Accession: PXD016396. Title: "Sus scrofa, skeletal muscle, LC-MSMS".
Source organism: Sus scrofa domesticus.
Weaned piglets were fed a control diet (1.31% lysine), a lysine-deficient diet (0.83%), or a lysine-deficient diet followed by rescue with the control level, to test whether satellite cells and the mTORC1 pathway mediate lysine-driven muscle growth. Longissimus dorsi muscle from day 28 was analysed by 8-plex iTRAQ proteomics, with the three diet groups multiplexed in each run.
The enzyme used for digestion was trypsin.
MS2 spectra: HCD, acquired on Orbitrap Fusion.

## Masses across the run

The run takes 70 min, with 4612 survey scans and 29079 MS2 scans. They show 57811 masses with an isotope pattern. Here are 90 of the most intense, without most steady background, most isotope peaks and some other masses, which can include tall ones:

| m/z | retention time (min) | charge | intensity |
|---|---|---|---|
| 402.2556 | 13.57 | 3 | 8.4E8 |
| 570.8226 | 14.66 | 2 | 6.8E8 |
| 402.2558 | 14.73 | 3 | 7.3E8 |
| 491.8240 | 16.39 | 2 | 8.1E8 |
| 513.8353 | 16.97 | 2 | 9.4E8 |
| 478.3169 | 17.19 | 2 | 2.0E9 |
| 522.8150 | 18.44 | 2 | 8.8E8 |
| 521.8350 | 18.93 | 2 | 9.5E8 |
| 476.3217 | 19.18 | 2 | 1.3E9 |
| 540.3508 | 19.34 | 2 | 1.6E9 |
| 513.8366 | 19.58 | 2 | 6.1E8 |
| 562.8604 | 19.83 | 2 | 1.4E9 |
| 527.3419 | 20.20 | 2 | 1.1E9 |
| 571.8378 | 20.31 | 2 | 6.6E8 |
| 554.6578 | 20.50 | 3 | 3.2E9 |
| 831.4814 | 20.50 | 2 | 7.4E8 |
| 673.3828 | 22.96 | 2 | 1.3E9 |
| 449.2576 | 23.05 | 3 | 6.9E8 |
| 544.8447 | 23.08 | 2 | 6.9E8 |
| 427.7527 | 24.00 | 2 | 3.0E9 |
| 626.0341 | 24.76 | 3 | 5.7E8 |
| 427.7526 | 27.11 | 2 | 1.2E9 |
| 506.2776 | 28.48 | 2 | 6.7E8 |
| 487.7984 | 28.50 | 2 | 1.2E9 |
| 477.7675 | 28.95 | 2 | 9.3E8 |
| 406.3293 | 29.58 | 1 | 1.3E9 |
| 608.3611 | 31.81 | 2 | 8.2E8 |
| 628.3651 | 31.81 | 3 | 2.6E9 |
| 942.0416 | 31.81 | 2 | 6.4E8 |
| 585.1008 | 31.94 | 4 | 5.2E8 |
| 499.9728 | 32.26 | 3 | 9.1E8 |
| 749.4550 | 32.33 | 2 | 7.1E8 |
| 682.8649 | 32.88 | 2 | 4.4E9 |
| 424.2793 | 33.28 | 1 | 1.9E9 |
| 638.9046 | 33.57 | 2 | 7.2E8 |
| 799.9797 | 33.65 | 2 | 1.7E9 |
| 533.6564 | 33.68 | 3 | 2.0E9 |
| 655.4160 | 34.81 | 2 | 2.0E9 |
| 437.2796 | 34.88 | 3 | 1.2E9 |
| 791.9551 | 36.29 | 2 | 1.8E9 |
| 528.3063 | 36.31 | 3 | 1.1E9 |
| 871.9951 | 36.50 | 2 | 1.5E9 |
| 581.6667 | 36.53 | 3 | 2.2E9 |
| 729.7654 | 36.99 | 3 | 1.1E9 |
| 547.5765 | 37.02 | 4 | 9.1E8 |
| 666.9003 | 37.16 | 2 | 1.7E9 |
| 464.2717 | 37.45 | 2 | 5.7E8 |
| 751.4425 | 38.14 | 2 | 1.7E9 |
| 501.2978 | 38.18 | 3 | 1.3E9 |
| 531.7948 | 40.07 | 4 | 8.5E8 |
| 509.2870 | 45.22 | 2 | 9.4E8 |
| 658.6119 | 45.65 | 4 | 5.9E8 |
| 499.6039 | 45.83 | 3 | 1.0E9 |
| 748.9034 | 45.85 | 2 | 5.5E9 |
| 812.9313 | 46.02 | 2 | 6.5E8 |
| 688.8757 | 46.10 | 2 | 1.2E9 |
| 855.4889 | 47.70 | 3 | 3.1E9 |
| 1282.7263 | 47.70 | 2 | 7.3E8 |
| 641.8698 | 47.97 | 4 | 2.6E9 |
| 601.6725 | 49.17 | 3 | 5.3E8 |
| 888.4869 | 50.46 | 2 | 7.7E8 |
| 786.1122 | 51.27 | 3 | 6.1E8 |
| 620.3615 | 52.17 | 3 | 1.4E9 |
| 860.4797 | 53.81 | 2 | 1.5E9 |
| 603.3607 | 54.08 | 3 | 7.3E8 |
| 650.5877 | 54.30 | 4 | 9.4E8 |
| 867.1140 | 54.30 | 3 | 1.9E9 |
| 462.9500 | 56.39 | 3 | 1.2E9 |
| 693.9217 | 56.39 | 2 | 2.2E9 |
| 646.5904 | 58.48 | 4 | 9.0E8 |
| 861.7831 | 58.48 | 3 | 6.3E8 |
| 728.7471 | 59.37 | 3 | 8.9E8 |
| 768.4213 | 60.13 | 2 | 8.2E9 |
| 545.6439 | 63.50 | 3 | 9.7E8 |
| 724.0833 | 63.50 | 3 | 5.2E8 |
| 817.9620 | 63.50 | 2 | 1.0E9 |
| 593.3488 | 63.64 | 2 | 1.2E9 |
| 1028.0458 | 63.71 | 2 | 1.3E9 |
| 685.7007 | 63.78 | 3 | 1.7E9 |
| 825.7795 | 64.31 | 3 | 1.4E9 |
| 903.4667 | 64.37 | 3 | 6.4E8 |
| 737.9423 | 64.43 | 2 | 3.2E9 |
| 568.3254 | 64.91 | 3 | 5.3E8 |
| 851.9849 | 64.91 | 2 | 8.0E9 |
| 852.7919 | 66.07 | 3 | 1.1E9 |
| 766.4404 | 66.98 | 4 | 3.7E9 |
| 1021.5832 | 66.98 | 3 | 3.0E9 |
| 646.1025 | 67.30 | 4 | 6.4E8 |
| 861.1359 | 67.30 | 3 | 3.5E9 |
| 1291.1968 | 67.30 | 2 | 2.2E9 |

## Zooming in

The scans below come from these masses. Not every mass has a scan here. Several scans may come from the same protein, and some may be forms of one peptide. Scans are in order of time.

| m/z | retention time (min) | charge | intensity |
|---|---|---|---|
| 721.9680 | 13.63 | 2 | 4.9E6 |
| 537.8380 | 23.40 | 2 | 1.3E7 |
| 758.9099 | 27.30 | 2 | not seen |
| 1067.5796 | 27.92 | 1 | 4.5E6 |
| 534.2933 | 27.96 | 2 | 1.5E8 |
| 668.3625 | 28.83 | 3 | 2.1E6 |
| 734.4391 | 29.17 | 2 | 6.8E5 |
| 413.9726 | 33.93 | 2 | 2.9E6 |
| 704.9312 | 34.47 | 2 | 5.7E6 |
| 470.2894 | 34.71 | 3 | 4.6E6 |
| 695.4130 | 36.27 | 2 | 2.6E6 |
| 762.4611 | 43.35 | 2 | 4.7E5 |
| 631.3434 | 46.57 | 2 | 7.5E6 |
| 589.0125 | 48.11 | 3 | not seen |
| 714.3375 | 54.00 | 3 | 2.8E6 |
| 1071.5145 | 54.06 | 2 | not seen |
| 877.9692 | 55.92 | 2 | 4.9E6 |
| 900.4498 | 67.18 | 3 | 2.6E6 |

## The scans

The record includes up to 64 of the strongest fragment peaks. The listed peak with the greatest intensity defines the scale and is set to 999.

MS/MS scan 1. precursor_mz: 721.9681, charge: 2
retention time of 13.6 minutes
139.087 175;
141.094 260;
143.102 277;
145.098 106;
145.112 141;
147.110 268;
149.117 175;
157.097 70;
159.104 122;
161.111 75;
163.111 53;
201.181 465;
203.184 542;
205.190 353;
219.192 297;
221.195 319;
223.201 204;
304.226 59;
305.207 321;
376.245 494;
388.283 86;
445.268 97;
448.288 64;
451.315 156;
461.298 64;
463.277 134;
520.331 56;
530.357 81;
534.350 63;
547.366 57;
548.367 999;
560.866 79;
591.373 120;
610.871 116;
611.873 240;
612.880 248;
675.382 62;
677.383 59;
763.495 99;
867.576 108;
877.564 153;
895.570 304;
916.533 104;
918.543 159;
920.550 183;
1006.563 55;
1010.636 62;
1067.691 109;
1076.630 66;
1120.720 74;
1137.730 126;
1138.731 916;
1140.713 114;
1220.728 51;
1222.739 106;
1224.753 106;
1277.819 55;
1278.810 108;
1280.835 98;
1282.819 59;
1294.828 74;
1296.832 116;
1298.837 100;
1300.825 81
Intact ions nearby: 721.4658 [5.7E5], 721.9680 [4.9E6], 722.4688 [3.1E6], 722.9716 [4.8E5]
Rank 1: unassigned

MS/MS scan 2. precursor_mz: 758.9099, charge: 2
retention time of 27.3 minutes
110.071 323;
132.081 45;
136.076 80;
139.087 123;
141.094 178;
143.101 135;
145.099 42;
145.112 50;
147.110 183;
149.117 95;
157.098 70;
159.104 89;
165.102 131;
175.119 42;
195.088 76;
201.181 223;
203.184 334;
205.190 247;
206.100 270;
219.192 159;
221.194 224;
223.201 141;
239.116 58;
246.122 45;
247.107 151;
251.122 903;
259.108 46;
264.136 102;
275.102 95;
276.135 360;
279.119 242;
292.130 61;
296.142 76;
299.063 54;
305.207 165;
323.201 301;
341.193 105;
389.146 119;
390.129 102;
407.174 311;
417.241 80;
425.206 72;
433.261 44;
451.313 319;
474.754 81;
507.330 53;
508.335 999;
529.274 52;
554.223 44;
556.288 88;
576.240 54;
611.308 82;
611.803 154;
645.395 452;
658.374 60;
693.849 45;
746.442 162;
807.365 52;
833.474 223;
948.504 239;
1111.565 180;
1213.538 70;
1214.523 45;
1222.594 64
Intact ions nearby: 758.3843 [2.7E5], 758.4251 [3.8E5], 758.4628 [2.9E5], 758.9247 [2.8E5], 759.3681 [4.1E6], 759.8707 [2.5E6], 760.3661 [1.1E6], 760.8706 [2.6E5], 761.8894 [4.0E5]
Rank 1: unknown

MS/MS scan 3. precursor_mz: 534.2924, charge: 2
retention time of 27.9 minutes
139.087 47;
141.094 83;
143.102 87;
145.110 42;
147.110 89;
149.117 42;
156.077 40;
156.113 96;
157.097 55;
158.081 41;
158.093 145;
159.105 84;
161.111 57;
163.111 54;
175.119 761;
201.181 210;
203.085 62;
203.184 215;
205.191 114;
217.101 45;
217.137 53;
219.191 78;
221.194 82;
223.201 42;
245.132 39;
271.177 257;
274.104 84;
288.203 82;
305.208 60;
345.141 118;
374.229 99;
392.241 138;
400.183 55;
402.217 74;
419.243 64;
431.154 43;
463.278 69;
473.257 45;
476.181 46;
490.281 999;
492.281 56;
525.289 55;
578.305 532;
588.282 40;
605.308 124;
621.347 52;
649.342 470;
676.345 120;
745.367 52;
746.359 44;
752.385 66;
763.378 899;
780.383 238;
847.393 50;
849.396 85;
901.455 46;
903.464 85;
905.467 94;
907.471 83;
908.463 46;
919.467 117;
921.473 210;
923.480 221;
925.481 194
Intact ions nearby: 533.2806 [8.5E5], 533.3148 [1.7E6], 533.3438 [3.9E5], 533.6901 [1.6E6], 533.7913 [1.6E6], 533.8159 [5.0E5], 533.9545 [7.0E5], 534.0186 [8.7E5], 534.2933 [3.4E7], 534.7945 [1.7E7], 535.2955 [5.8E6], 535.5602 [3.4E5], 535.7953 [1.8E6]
Rank 1: (itraq8)-SADAMLR (confidence 0.99)
Fragment annotation: 175.12 is y(1), 288.20 is y(2), 419.24 is y(3), 490.28 is y(4), 605.31 is y(5), 676.35 is y(6), 392.24 is b(1), 463.28 is b(2), 578.31 is b(3), 649.34 is b(4), 780.38 is b(5), 158.09 is y(1)-17, 271.18 is y(2)-17, 402.22 is y(3)-17, 473.26 is y(4)-17, 588.28 is y(5)-17, 621.35 is a(4), 525.29 is p-18(2+), 203.09 is internal-AM, 217.14 is internal-ML-28, 245.13 is internal-ML

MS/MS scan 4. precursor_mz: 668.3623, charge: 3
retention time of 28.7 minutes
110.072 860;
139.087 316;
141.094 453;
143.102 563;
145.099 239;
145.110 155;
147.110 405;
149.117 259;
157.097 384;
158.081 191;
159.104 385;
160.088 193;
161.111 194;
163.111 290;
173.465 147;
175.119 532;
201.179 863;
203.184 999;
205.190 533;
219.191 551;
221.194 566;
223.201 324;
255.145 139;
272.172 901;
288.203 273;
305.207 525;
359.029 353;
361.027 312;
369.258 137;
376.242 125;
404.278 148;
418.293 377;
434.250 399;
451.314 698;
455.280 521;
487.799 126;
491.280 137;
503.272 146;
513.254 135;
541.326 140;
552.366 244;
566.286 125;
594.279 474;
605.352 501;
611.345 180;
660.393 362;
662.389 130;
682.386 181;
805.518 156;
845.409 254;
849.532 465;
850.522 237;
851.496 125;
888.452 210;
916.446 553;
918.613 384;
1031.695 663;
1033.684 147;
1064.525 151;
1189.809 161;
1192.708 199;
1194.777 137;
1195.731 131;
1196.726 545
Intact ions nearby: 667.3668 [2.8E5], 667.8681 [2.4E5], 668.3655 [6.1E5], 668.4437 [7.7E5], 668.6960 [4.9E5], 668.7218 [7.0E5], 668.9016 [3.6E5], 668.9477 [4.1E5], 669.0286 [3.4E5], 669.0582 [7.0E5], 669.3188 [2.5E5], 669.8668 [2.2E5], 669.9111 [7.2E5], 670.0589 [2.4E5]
Rank 1: (itraq8)-EC(cam)PPGAHTPSLTK(itraq8) (confidence 0.99)
Fragment annotation: 451.31 is y(1), 552.37 is y(2), 849.53 is y(5), 434.25 is b(1), 594.28 is b(2), 845.41 is b(5), 916.45 is b(6), 566.29 is a(2), 888.45 is a(6), 110.07 is immonium H

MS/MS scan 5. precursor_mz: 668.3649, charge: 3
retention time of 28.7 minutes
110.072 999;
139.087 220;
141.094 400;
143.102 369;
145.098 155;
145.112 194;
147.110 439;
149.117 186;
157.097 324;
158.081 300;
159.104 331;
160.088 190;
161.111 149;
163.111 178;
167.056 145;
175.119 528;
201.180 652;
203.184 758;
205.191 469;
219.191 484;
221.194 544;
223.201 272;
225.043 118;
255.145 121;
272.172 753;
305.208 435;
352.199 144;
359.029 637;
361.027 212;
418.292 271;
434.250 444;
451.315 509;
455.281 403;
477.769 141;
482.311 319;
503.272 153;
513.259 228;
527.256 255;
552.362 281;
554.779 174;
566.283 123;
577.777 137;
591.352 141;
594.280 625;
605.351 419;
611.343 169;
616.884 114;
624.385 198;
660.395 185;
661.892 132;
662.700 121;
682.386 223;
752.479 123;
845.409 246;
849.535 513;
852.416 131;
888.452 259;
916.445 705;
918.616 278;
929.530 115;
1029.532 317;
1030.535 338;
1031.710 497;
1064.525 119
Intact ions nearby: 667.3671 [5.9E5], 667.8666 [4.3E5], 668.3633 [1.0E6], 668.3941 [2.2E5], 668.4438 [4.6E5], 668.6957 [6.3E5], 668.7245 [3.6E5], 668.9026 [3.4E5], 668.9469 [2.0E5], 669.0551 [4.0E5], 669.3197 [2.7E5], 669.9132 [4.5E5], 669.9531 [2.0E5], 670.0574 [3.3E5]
Same precursor as scan 4 and at about the same time. The peaks in common include scan 4's b(1), b(2), b(5), b(6), y(1), y(2) and y(5).
Rank 1: (itraq8)-EC(cam)PPGAHTPSLTK(itraq8) (confidence 0.99)
Fragment annotation: 451.32 is y(1), 552.36 is y(2), 752.48 is y(4), 849.54 is y(5), 434.25 is b(1), 594.28 is b(2), 845.41 is b(5), 916.45 is b(6), 527.26 is b(7)(2+), 577.78 is b(8)(2+), 566.28 is a(2), 888.45 is a(6), 110.07 is immonium H, 305.21 is whole tag

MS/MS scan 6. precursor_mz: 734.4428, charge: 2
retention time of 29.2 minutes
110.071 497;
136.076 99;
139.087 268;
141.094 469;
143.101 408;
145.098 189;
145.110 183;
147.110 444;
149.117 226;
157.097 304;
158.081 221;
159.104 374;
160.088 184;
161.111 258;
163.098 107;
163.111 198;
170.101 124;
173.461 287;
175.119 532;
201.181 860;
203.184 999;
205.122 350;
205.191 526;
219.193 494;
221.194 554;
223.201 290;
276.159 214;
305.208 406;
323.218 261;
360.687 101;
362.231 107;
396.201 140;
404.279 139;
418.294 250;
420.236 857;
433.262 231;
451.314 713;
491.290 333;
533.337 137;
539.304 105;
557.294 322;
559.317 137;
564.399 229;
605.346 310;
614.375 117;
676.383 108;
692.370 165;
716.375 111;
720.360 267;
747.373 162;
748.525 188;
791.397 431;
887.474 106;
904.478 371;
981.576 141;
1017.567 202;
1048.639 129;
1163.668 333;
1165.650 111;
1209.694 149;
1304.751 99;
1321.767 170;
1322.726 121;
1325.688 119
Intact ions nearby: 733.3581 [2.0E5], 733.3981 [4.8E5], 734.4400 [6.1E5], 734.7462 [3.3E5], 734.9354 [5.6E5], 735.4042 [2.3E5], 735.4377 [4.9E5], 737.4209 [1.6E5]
Rank 1: (itraq8)-DHYAIIK(itraq8) (confidence 0.98)
Fragment annotation: 451.31 is y(1), 564.40 is y(2), 748.53 is y(4), 1048.64 is y(6), 420.24 is b(1), 557.29 is b(2), 720.36 is b(3), 791.40 is b(4), 396.20 is b(4)(2+), 904.48 is b(5), 1017.57 is b(6), 692.37 is a(3), 110.07 is immonium H, 136.08 is immonium Y, 305.21 is whole tag

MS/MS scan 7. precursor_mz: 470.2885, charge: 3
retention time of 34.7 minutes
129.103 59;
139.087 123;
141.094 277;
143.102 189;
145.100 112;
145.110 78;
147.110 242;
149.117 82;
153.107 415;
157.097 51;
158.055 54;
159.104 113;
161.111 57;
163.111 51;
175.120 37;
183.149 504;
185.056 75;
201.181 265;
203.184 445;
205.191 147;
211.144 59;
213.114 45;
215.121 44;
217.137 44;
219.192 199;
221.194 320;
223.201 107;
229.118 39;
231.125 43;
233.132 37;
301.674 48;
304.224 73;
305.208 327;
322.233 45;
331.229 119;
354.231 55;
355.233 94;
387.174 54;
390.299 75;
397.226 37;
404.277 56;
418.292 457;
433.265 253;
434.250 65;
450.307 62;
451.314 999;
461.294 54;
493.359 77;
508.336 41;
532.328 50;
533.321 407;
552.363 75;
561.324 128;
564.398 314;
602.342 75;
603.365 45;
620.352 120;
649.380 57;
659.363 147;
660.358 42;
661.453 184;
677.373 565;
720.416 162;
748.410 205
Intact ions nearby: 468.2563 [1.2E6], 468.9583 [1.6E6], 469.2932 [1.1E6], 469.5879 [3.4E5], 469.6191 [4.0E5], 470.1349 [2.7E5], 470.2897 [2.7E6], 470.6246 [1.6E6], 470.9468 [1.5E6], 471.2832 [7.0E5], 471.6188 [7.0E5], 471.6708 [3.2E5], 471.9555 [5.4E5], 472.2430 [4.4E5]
Rank 1: (itraq8)-LDSGAPIK(itraq8) (confidence 0.99)
Fragment annotation: 451.31 is y(1), 564.40 is y(2), 661.45 is y(3), 331.23 is y(3)(2+), 418.29 is b(1), 533.32 is b(2), 620.35 is b(3), 677.37 is b(4), 748.41 is b(5), 602.34 is b(3)-18, 659.36 is b(4)-18, 390.30 is a(1), 649.38 is a(4), 720.42 is a(5)

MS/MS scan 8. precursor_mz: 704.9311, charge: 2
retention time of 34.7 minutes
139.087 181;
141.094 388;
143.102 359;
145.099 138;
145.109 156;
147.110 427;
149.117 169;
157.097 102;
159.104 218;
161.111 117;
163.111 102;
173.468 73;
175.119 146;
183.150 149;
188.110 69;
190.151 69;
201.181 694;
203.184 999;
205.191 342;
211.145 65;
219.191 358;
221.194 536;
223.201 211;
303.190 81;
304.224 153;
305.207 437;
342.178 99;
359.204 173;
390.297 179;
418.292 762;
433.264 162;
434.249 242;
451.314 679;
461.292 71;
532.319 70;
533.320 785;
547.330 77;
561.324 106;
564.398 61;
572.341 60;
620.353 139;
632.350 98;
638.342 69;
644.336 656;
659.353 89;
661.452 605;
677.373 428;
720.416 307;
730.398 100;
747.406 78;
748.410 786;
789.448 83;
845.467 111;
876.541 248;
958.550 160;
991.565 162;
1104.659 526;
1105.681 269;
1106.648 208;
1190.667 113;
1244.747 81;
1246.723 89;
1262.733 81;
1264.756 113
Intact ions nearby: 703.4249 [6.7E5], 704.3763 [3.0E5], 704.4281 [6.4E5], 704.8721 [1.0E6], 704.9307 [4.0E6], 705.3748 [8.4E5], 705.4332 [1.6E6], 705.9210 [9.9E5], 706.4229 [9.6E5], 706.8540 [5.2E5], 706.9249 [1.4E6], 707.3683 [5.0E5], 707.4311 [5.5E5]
The same neutral mass as scan 7, in a different charge state and at about the same time. The peaks in common include that scan's b(1), b(2), b(3), b(4), b(5), y(1), y(2) and y(3).
Rank 1: (itraq8)-LDSGAPIK(itraq8) (confidence 0.99)
Fragment annotation: 451.31 is y(1), 564.40 is y(2), 661.45 is y(3), 876.54 is y(6), 991.57 is y(7), 418.29 is b(1), 533.32 is b(2), 620.35 is b(3), 677.37 is b(4), 748.41 is b(5), 845.47 is b(6), 958.55 is b(7), 730.40 is b(5)-18, 390.30 is a(1), 720.42 is a(5)

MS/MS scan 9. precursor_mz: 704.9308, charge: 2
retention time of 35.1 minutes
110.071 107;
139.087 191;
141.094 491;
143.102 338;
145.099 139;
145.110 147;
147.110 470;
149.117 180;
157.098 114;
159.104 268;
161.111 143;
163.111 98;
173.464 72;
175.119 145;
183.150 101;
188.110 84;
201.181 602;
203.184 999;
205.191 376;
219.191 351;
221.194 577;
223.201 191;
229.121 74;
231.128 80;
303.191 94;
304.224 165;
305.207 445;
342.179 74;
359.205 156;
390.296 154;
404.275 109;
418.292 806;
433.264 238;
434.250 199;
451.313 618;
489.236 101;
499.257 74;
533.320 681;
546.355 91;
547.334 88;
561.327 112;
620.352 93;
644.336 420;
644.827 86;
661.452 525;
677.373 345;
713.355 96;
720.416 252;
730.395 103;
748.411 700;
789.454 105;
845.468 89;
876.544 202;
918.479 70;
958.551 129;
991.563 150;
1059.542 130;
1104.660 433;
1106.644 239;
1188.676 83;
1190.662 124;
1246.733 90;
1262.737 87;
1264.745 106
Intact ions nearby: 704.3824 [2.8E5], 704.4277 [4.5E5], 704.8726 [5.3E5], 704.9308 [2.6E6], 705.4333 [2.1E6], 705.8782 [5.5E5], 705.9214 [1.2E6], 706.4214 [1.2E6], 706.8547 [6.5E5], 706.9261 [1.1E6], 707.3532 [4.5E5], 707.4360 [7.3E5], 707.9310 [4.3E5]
Same precursor as scan 8 and at about the same time. The peaks in common include that scan's b(4), b(5), b(6), b(7), y(1), y(3), y(6) and y(7).
Rank 1: (itraq8)-LDSGAPIK(itraq8) (confidence 0.99)
Fragment annotation: 451.31 is y(1), 661.45 is y(3), 876.54 is y(6), 991.56 is y(7), 418.29 is b(1), 533.32 is b(2), 620.35 is b(3), 677.37 is b(4), 748.41 is b(5), 845.47 is b(6), 958.55 is b(7), 730.40 is b(5)-18, 390.30 is a(1), 720.42 is a(5)

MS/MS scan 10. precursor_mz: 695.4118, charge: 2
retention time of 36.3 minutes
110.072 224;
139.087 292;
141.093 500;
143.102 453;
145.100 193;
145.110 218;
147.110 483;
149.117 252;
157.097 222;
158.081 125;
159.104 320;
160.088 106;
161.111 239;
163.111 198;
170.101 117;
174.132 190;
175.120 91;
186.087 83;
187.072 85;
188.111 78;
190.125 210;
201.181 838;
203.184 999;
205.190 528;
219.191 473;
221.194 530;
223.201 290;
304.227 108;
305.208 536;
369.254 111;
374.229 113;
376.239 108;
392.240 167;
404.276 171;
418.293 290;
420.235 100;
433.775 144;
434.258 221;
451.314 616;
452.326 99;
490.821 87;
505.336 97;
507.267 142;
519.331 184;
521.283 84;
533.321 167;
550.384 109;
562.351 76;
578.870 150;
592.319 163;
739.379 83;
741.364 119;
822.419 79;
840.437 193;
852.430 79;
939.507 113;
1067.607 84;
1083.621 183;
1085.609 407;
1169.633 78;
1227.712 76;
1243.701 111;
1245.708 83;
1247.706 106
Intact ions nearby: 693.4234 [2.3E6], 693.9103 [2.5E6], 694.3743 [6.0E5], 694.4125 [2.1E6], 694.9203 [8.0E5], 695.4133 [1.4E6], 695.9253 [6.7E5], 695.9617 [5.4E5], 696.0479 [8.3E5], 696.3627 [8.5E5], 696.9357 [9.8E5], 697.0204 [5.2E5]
Rank 1: (itraq8)-ESAFTVK(itraq8) (confidence 0.90)
Fragment annotation: 451.31 is y(1), 550.38 is y(2), 434.26 is b(1), 521.28 is b(2), 592.32 is b(3), 739.38 is b(4), 840.44 is b(5), 939.51 is b(6), 822.42 is b(5)-18

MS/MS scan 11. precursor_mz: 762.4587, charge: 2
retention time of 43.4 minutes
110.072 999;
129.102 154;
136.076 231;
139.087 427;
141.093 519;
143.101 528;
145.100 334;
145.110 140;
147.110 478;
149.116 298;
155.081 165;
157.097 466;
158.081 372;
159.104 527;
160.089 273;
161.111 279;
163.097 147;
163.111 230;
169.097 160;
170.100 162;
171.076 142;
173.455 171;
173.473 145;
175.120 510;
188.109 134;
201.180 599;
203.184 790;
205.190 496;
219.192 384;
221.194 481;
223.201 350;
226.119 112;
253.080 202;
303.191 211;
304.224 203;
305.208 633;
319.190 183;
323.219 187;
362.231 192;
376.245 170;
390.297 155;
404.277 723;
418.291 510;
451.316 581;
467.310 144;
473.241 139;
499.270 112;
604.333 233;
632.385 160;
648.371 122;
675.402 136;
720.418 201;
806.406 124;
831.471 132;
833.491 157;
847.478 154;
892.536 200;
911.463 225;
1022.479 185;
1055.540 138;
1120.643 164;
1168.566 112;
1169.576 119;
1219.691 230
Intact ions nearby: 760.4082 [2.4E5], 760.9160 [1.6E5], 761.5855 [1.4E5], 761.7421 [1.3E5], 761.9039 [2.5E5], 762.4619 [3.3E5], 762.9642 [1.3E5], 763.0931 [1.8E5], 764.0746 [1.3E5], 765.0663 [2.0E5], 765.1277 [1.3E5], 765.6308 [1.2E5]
Rank 1: (itraq8)-VLDSGAP(ox)IK(itraq8) (confidence 0.30)
Fragment annotation: 451.32 is y(1), 892.54 is y(6), 1120.64 is y(8), 404.28 is b(1), 632.39 is b(3), 847.48 is b(6)

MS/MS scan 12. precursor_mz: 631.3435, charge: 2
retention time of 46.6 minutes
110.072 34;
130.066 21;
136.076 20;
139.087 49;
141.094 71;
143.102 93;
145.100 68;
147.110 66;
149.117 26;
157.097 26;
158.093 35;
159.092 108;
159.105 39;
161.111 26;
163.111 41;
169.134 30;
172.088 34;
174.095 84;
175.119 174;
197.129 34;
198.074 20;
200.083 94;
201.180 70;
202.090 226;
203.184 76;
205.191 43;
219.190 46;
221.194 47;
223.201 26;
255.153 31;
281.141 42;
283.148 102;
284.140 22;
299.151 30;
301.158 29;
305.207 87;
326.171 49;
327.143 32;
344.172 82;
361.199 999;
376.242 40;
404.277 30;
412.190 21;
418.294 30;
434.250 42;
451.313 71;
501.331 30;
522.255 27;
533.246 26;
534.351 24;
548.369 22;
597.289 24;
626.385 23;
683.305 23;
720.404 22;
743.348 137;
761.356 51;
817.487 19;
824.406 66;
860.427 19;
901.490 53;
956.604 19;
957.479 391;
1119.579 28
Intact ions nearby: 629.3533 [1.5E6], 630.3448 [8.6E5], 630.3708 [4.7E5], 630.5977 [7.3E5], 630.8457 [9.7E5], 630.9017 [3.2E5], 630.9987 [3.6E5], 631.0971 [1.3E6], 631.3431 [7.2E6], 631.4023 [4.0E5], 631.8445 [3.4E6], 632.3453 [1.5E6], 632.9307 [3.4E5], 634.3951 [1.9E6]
Rank 1: (itraq8)-PVEVGDWR (confidence 0.98)
Fragment annotation: 175.12 is y(1), 361.20 is y(2), 533.25 is y(4), 761.36 is y(6), 860.43 is y(7), 501.33 is b(2), 901.49 is b(6), 158.09 is y(1)-17, 344.17 is y(2)-17, 743.35 is y(6)-18, 159.09 is immonium W

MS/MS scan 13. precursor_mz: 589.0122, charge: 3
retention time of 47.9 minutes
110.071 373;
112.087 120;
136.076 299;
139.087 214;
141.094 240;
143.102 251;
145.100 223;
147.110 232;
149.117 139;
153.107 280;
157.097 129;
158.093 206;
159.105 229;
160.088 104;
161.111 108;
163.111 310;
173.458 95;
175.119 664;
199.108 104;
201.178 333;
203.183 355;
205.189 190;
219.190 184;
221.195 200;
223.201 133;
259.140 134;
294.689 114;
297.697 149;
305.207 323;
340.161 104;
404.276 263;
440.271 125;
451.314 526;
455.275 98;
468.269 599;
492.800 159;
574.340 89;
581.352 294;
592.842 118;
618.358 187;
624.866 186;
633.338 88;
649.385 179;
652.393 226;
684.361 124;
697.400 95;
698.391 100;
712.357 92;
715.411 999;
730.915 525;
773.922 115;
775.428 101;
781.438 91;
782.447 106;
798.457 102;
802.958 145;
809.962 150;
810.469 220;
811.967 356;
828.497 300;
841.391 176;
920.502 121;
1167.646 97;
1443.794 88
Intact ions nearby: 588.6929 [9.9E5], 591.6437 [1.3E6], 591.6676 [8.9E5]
Rank 1: (itraq8)-YLAERIPTLQTR (confidence 0.99)
Fragment annotation: 175.12 is y(1), 618.36 is y(5), 715.41 is y(6), 828.50 is y(7), 492.80 is y(8)(2+), 592.84 is y(10)(2+), 649.39 is y(11)(2+), 468.27 is b(1), 581.35 is b(2), 652.39 is b(3), 781.44 is b(4), 574.34 is b(7)(2+), 624.87 is b(8)(2+), 158.09 is y(1)-17, 259.14 is y(2)-17, 697.40 is y(6)-18, 698.39 is y(6)-17, 810.47 is y(7)-18, 1167.65 is y(10)-17, 920.50 is b(5)-17, 112.09 is immonium R-17, 136.08 is immonium Y

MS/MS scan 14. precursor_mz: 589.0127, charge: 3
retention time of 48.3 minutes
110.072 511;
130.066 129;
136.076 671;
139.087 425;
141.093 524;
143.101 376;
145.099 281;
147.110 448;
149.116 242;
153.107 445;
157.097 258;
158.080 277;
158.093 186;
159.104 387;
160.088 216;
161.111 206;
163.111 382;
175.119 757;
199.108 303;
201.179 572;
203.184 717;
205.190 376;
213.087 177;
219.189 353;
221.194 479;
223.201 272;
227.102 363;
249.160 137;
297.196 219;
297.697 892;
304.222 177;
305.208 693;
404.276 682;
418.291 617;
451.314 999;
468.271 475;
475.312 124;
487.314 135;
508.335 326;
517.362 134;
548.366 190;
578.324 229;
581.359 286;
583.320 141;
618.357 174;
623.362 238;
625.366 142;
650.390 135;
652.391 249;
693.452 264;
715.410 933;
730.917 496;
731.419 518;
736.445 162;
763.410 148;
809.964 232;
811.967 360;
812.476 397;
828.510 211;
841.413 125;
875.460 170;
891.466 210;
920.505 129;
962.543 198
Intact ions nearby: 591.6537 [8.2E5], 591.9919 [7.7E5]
Same precursor as scan 13 and at about the same time. Shared peaks include scan 13's b(1), b(2), b(3), y(1), y(5) and y(6).
Rank 1: (itraq8)-YLAERIPTLQTR (confidence 0.99)
Fragment annotation: 175.12 is y(1), 618.36 is y(5), 715.41 is y(6), 468.27 is b(1), 581.36 is b(2), 652.39 is b(3), 158.09 is y(1)-17, 920.51 is b(5)-17, 136.08 is immonium Y

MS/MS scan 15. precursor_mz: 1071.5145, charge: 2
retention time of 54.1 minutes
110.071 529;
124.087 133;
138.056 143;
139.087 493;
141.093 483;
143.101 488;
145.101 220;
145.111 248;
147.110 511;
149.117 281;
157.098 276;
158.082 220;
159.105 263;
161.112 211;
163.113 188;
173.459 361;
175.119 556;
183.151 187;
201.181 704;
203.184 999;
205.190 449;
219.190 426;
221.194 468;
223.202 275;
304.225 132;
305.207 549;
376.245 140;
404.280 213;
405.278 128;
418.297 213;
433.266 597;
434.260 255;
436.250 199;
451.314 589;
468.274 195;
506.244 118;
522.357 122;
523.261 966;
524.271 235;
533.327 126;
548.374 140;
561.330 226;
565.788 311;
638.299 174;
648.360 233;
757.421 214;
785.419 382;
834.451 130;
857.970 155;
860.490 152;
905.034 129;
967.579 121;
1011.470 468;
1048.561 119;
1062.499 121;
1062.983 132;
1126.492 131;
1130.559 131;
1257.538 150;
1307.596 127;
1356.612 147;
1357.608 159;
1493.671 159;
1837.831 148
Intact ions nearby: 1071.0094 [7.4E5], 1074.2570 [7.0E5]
Rank 1: (itraq8)-QQSHVMDIMEDSFNR via the M+1 peak (confidence 0.90)
Fragment annotation: 175.12 is y(1), 523.26 is y(4), 638.30 is y(5), 1011.47 is y(8), 1126.49 is y(9), 1257.54 is y(10), 1356.61 is y(11), 1493.67 is y(12), 433.27 is b(1), 561.33 is b(2), 648.36 is b(3), 785.42 is b(4), 1130.56 is b(7), 565.79 is b(7)(2+), 506.24 is y(4)-17, 405.28 is a(1), 533.33 is a(2), 1062.50 is p-17(2+), 110.07 is immonium H, 1357.61 is y(11)+i

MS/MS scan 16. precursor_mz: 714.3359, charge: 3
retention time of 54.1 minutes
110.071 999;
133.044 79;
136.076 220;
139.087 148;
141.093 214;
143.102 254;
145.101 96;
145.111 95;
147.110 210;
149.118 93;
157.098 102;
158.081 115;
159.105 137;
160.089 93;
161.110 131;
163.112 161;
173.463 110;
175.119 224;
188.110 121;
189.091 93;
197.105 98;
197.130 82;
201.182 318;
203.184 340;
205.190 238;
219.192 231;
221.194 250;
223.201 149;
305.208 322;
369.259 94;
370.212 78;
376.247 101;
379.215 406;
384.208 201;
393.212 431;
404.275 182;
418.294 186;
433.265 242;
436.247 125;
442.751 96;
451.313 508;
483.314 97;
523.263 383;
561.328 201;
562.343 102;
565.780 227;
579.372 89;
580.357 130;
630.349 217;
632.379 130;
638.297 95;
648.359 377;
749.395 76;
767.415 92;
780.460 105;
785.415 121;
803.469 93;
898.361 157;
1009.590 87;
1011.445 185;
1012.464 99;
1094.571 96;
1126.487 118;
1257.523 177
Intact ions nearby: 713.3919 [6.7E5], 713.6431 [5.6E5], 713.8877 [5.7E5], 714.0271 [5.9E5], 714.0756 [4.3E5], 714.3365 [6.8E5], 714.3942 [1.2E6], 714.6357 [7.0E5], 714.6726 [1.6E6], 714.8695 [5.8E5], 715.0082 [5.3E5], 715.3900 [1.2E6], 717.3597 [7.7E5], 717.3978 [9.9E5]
Rank 1: (itraq8)-QQSHVMDIMEDSFNR (confidence 0.99)
Fragment annotation: 175.12 is y(1), 523.26 is y(4), 638.30 is y(5), 898.36 is y(7), 1011.45 is y(8), 1126.49 is y(9), 1257.52 is y(10), 433.27 is b(1), 561.33 is b(2), 648.36 is b(3), 785.42 is b(4), 393.21 is b(4)(2+), 442.75 is b(5)(2+), 565.78 is b(7)(2+), 630.35 is b(3)-18, 767.42 is b(4)-18, 384.21 is b(4)-18(2+), 110.07 is immonium H

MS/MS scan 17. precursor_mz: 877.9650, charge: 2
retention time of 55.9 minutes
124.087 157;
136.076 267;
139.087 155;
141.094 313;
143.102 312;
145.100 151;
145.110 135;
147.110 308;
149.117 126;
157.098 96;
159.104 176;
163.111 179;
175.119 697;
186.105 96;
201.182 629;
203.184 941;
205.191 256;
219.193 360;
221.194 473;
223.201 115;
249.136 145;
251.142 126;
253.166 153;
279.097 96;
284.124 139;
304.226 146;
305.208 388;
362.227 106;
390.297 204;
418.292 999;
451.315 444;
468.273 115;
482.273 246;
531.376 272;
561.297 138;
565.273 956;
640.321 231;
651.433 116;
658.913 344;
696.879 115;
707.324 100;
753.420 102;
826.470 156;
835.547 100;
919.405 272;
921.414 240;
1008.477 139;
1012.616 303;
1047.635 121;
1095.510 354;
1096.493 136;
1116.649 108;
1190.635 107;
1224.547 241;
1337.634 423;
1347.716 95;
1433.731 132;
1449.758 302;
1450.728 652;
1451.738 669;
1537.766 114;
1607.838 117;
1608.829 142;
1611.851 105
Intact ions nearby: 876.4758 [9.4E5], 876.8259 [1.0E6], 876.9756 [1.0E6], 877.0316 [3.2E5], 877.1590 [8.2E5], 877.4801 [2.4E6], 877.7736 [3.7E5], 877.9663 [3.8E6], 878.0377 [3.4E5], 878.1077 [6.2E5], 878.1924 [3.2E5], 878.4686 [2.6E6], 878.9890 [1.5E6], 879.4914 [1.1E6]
Rank 1: (itraq8)-LLESGATVDFQDR (confidence 0.99)
Fragment annotation: 175.12 is y(1), 565.27 is y(4), 1008.48 is y(9), 1095.51 is y(10), 1224.55 is y(11), 1337.63 is y(12), 418.29 is b(1), 531.38 is b(2), 390.30 is a(1)

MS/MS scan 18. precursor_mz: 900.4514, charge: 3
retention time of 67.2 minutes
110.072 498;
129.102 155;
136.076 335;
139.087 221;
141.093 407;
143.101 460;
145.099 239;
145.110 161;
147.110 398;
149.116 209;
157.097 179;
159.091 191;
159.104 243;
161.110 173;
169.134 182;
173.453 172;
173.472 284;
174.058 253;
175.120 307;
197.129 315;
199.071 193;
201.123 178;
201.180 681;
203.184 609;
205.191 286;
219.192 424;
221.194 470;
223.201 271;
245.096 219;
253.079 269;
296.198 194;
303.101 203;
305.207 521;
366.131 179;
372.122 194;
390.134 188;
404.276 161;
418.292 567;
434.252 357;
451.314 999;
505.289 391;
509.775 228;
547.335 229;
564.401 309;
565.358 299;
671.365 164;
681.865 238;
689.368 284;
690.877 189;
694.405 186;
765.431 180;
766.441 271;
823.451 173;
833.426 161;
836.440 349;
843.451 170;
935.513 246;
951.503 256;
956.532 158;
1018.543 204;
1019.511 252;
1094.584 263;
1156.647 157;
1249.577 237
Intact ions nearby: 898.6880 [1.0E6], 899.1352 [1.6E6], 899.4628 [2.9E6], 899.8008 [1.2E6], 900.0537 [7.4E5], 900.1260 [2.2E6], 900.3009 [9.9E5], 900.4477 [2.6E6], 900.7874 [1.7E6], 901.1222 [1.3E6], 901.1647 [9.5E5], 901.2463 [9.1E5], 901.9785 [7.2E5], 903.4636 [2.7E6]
Rank 1: (itraq8)-EAPSFVTVSNITEADLETWER via the M+1 peak (confidence 0.80) or (itraq8)-EAPSFVTVSN(deam)ITEADLETWER (confidence 0.05)
Fragment annotation (first sequence): 175.12 is y(1), 833.43 is y(6), 1249.58 is y(10), 434.25 is b(1), 505.29 is b(2), 689.37 is b(4), 836.44 is b(5), 935.51 is b(6), 671.37 is b(4)-18, 1018.54 is b(7)-18, 159.09 is immonium W

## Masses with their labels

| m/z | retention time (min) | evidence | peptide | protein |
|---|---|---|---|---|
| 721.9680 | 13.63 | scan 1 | unknown | - |
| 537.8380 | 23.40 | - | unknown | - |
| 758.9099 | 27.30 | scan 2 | unknown | - |
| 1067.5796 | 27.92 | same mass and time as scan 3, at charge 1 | (itraq8)-SADAMLR | TNNI1 |
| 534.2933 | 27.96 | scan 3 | (itraq8)-SADAMLR | TNNI1 |
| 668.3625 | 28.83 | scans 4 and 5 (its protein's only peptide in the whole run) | (itraq8)-EC(cam)PPGAHTPSLTK(itraq8) | LIM and calponin homology domains 1 (A0A8D1EVR7) (rests on one peptide) |
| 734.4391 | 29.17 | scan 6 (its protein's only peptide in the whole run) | (itraq8)-DHYAIIK(itraq8) | RPL23A (rests on one peptide) |
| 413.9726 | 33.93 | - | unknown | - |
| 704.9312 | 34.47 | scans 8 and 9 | (itraq8)-LDSGAPIK(itraq8) | ATP5F1B |
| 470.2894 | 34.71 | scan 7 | (itraq8)-LDSGAPIK(itraq8) | ATP5F1B |
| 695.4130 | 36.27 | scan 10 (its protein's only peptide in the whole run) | (itraq8)-ESAFTVK(itraq8) | Protein HP-20 homolog (A0A4X1SQY6) (rests on one peptide) |
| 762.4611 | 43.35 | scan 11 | (itraq8)-VLDSGAP(ox)IK(itraq8) (only a guess) | ATP5F1B, if the peptide is right |
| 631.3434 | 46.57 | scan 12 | (itraq8)-PVEVGDWR | TNNI1 |
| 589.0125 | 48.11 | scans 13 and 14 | (itraq8)-YLAERIPTLQTR | TNNI1 |
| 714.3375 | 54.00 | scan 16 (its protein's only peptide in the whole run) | (itraq8)-QQSHVMDIMEDSFNR | CLU (rests on one peptide) |
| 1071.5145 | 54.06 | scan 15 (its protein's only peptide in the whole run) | (itraq8)-QQSHVMDIMEDSFNR via the M+1 peak | CLU (rests on one peptide) |
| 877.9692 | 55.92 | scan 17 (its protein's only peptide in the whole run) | (itraq8)-LLESGATVDFQDR | Ankyrin repeat domain-containing protein 2 (A0A4X1UBC7) (rests on one peptide) |
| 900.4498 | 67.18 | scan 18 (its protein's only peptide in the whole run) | (itraq8)-EAPSFVTVSNITEADLETWER via the M+1 peak (uncertain) | LIM and calponin homology domains 1 (A0A8D1EVR7) (rests on one peptide) |

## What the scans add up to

- Scans 3, 12, 13 and 14: 3 peptides of Troponin I, cardiac muscle (TNNI1, A0A8D0PVN4). These scans cover residues 164-175, 239-245 and 275-282 of its 307 residues.
- Scans 4, 5 and 18: 2 peptides of LIM and calponin homology domains 1 (A0A8D1EVR7). These scans cover residues 555-575 and 1122-1134 of its 1629 residues.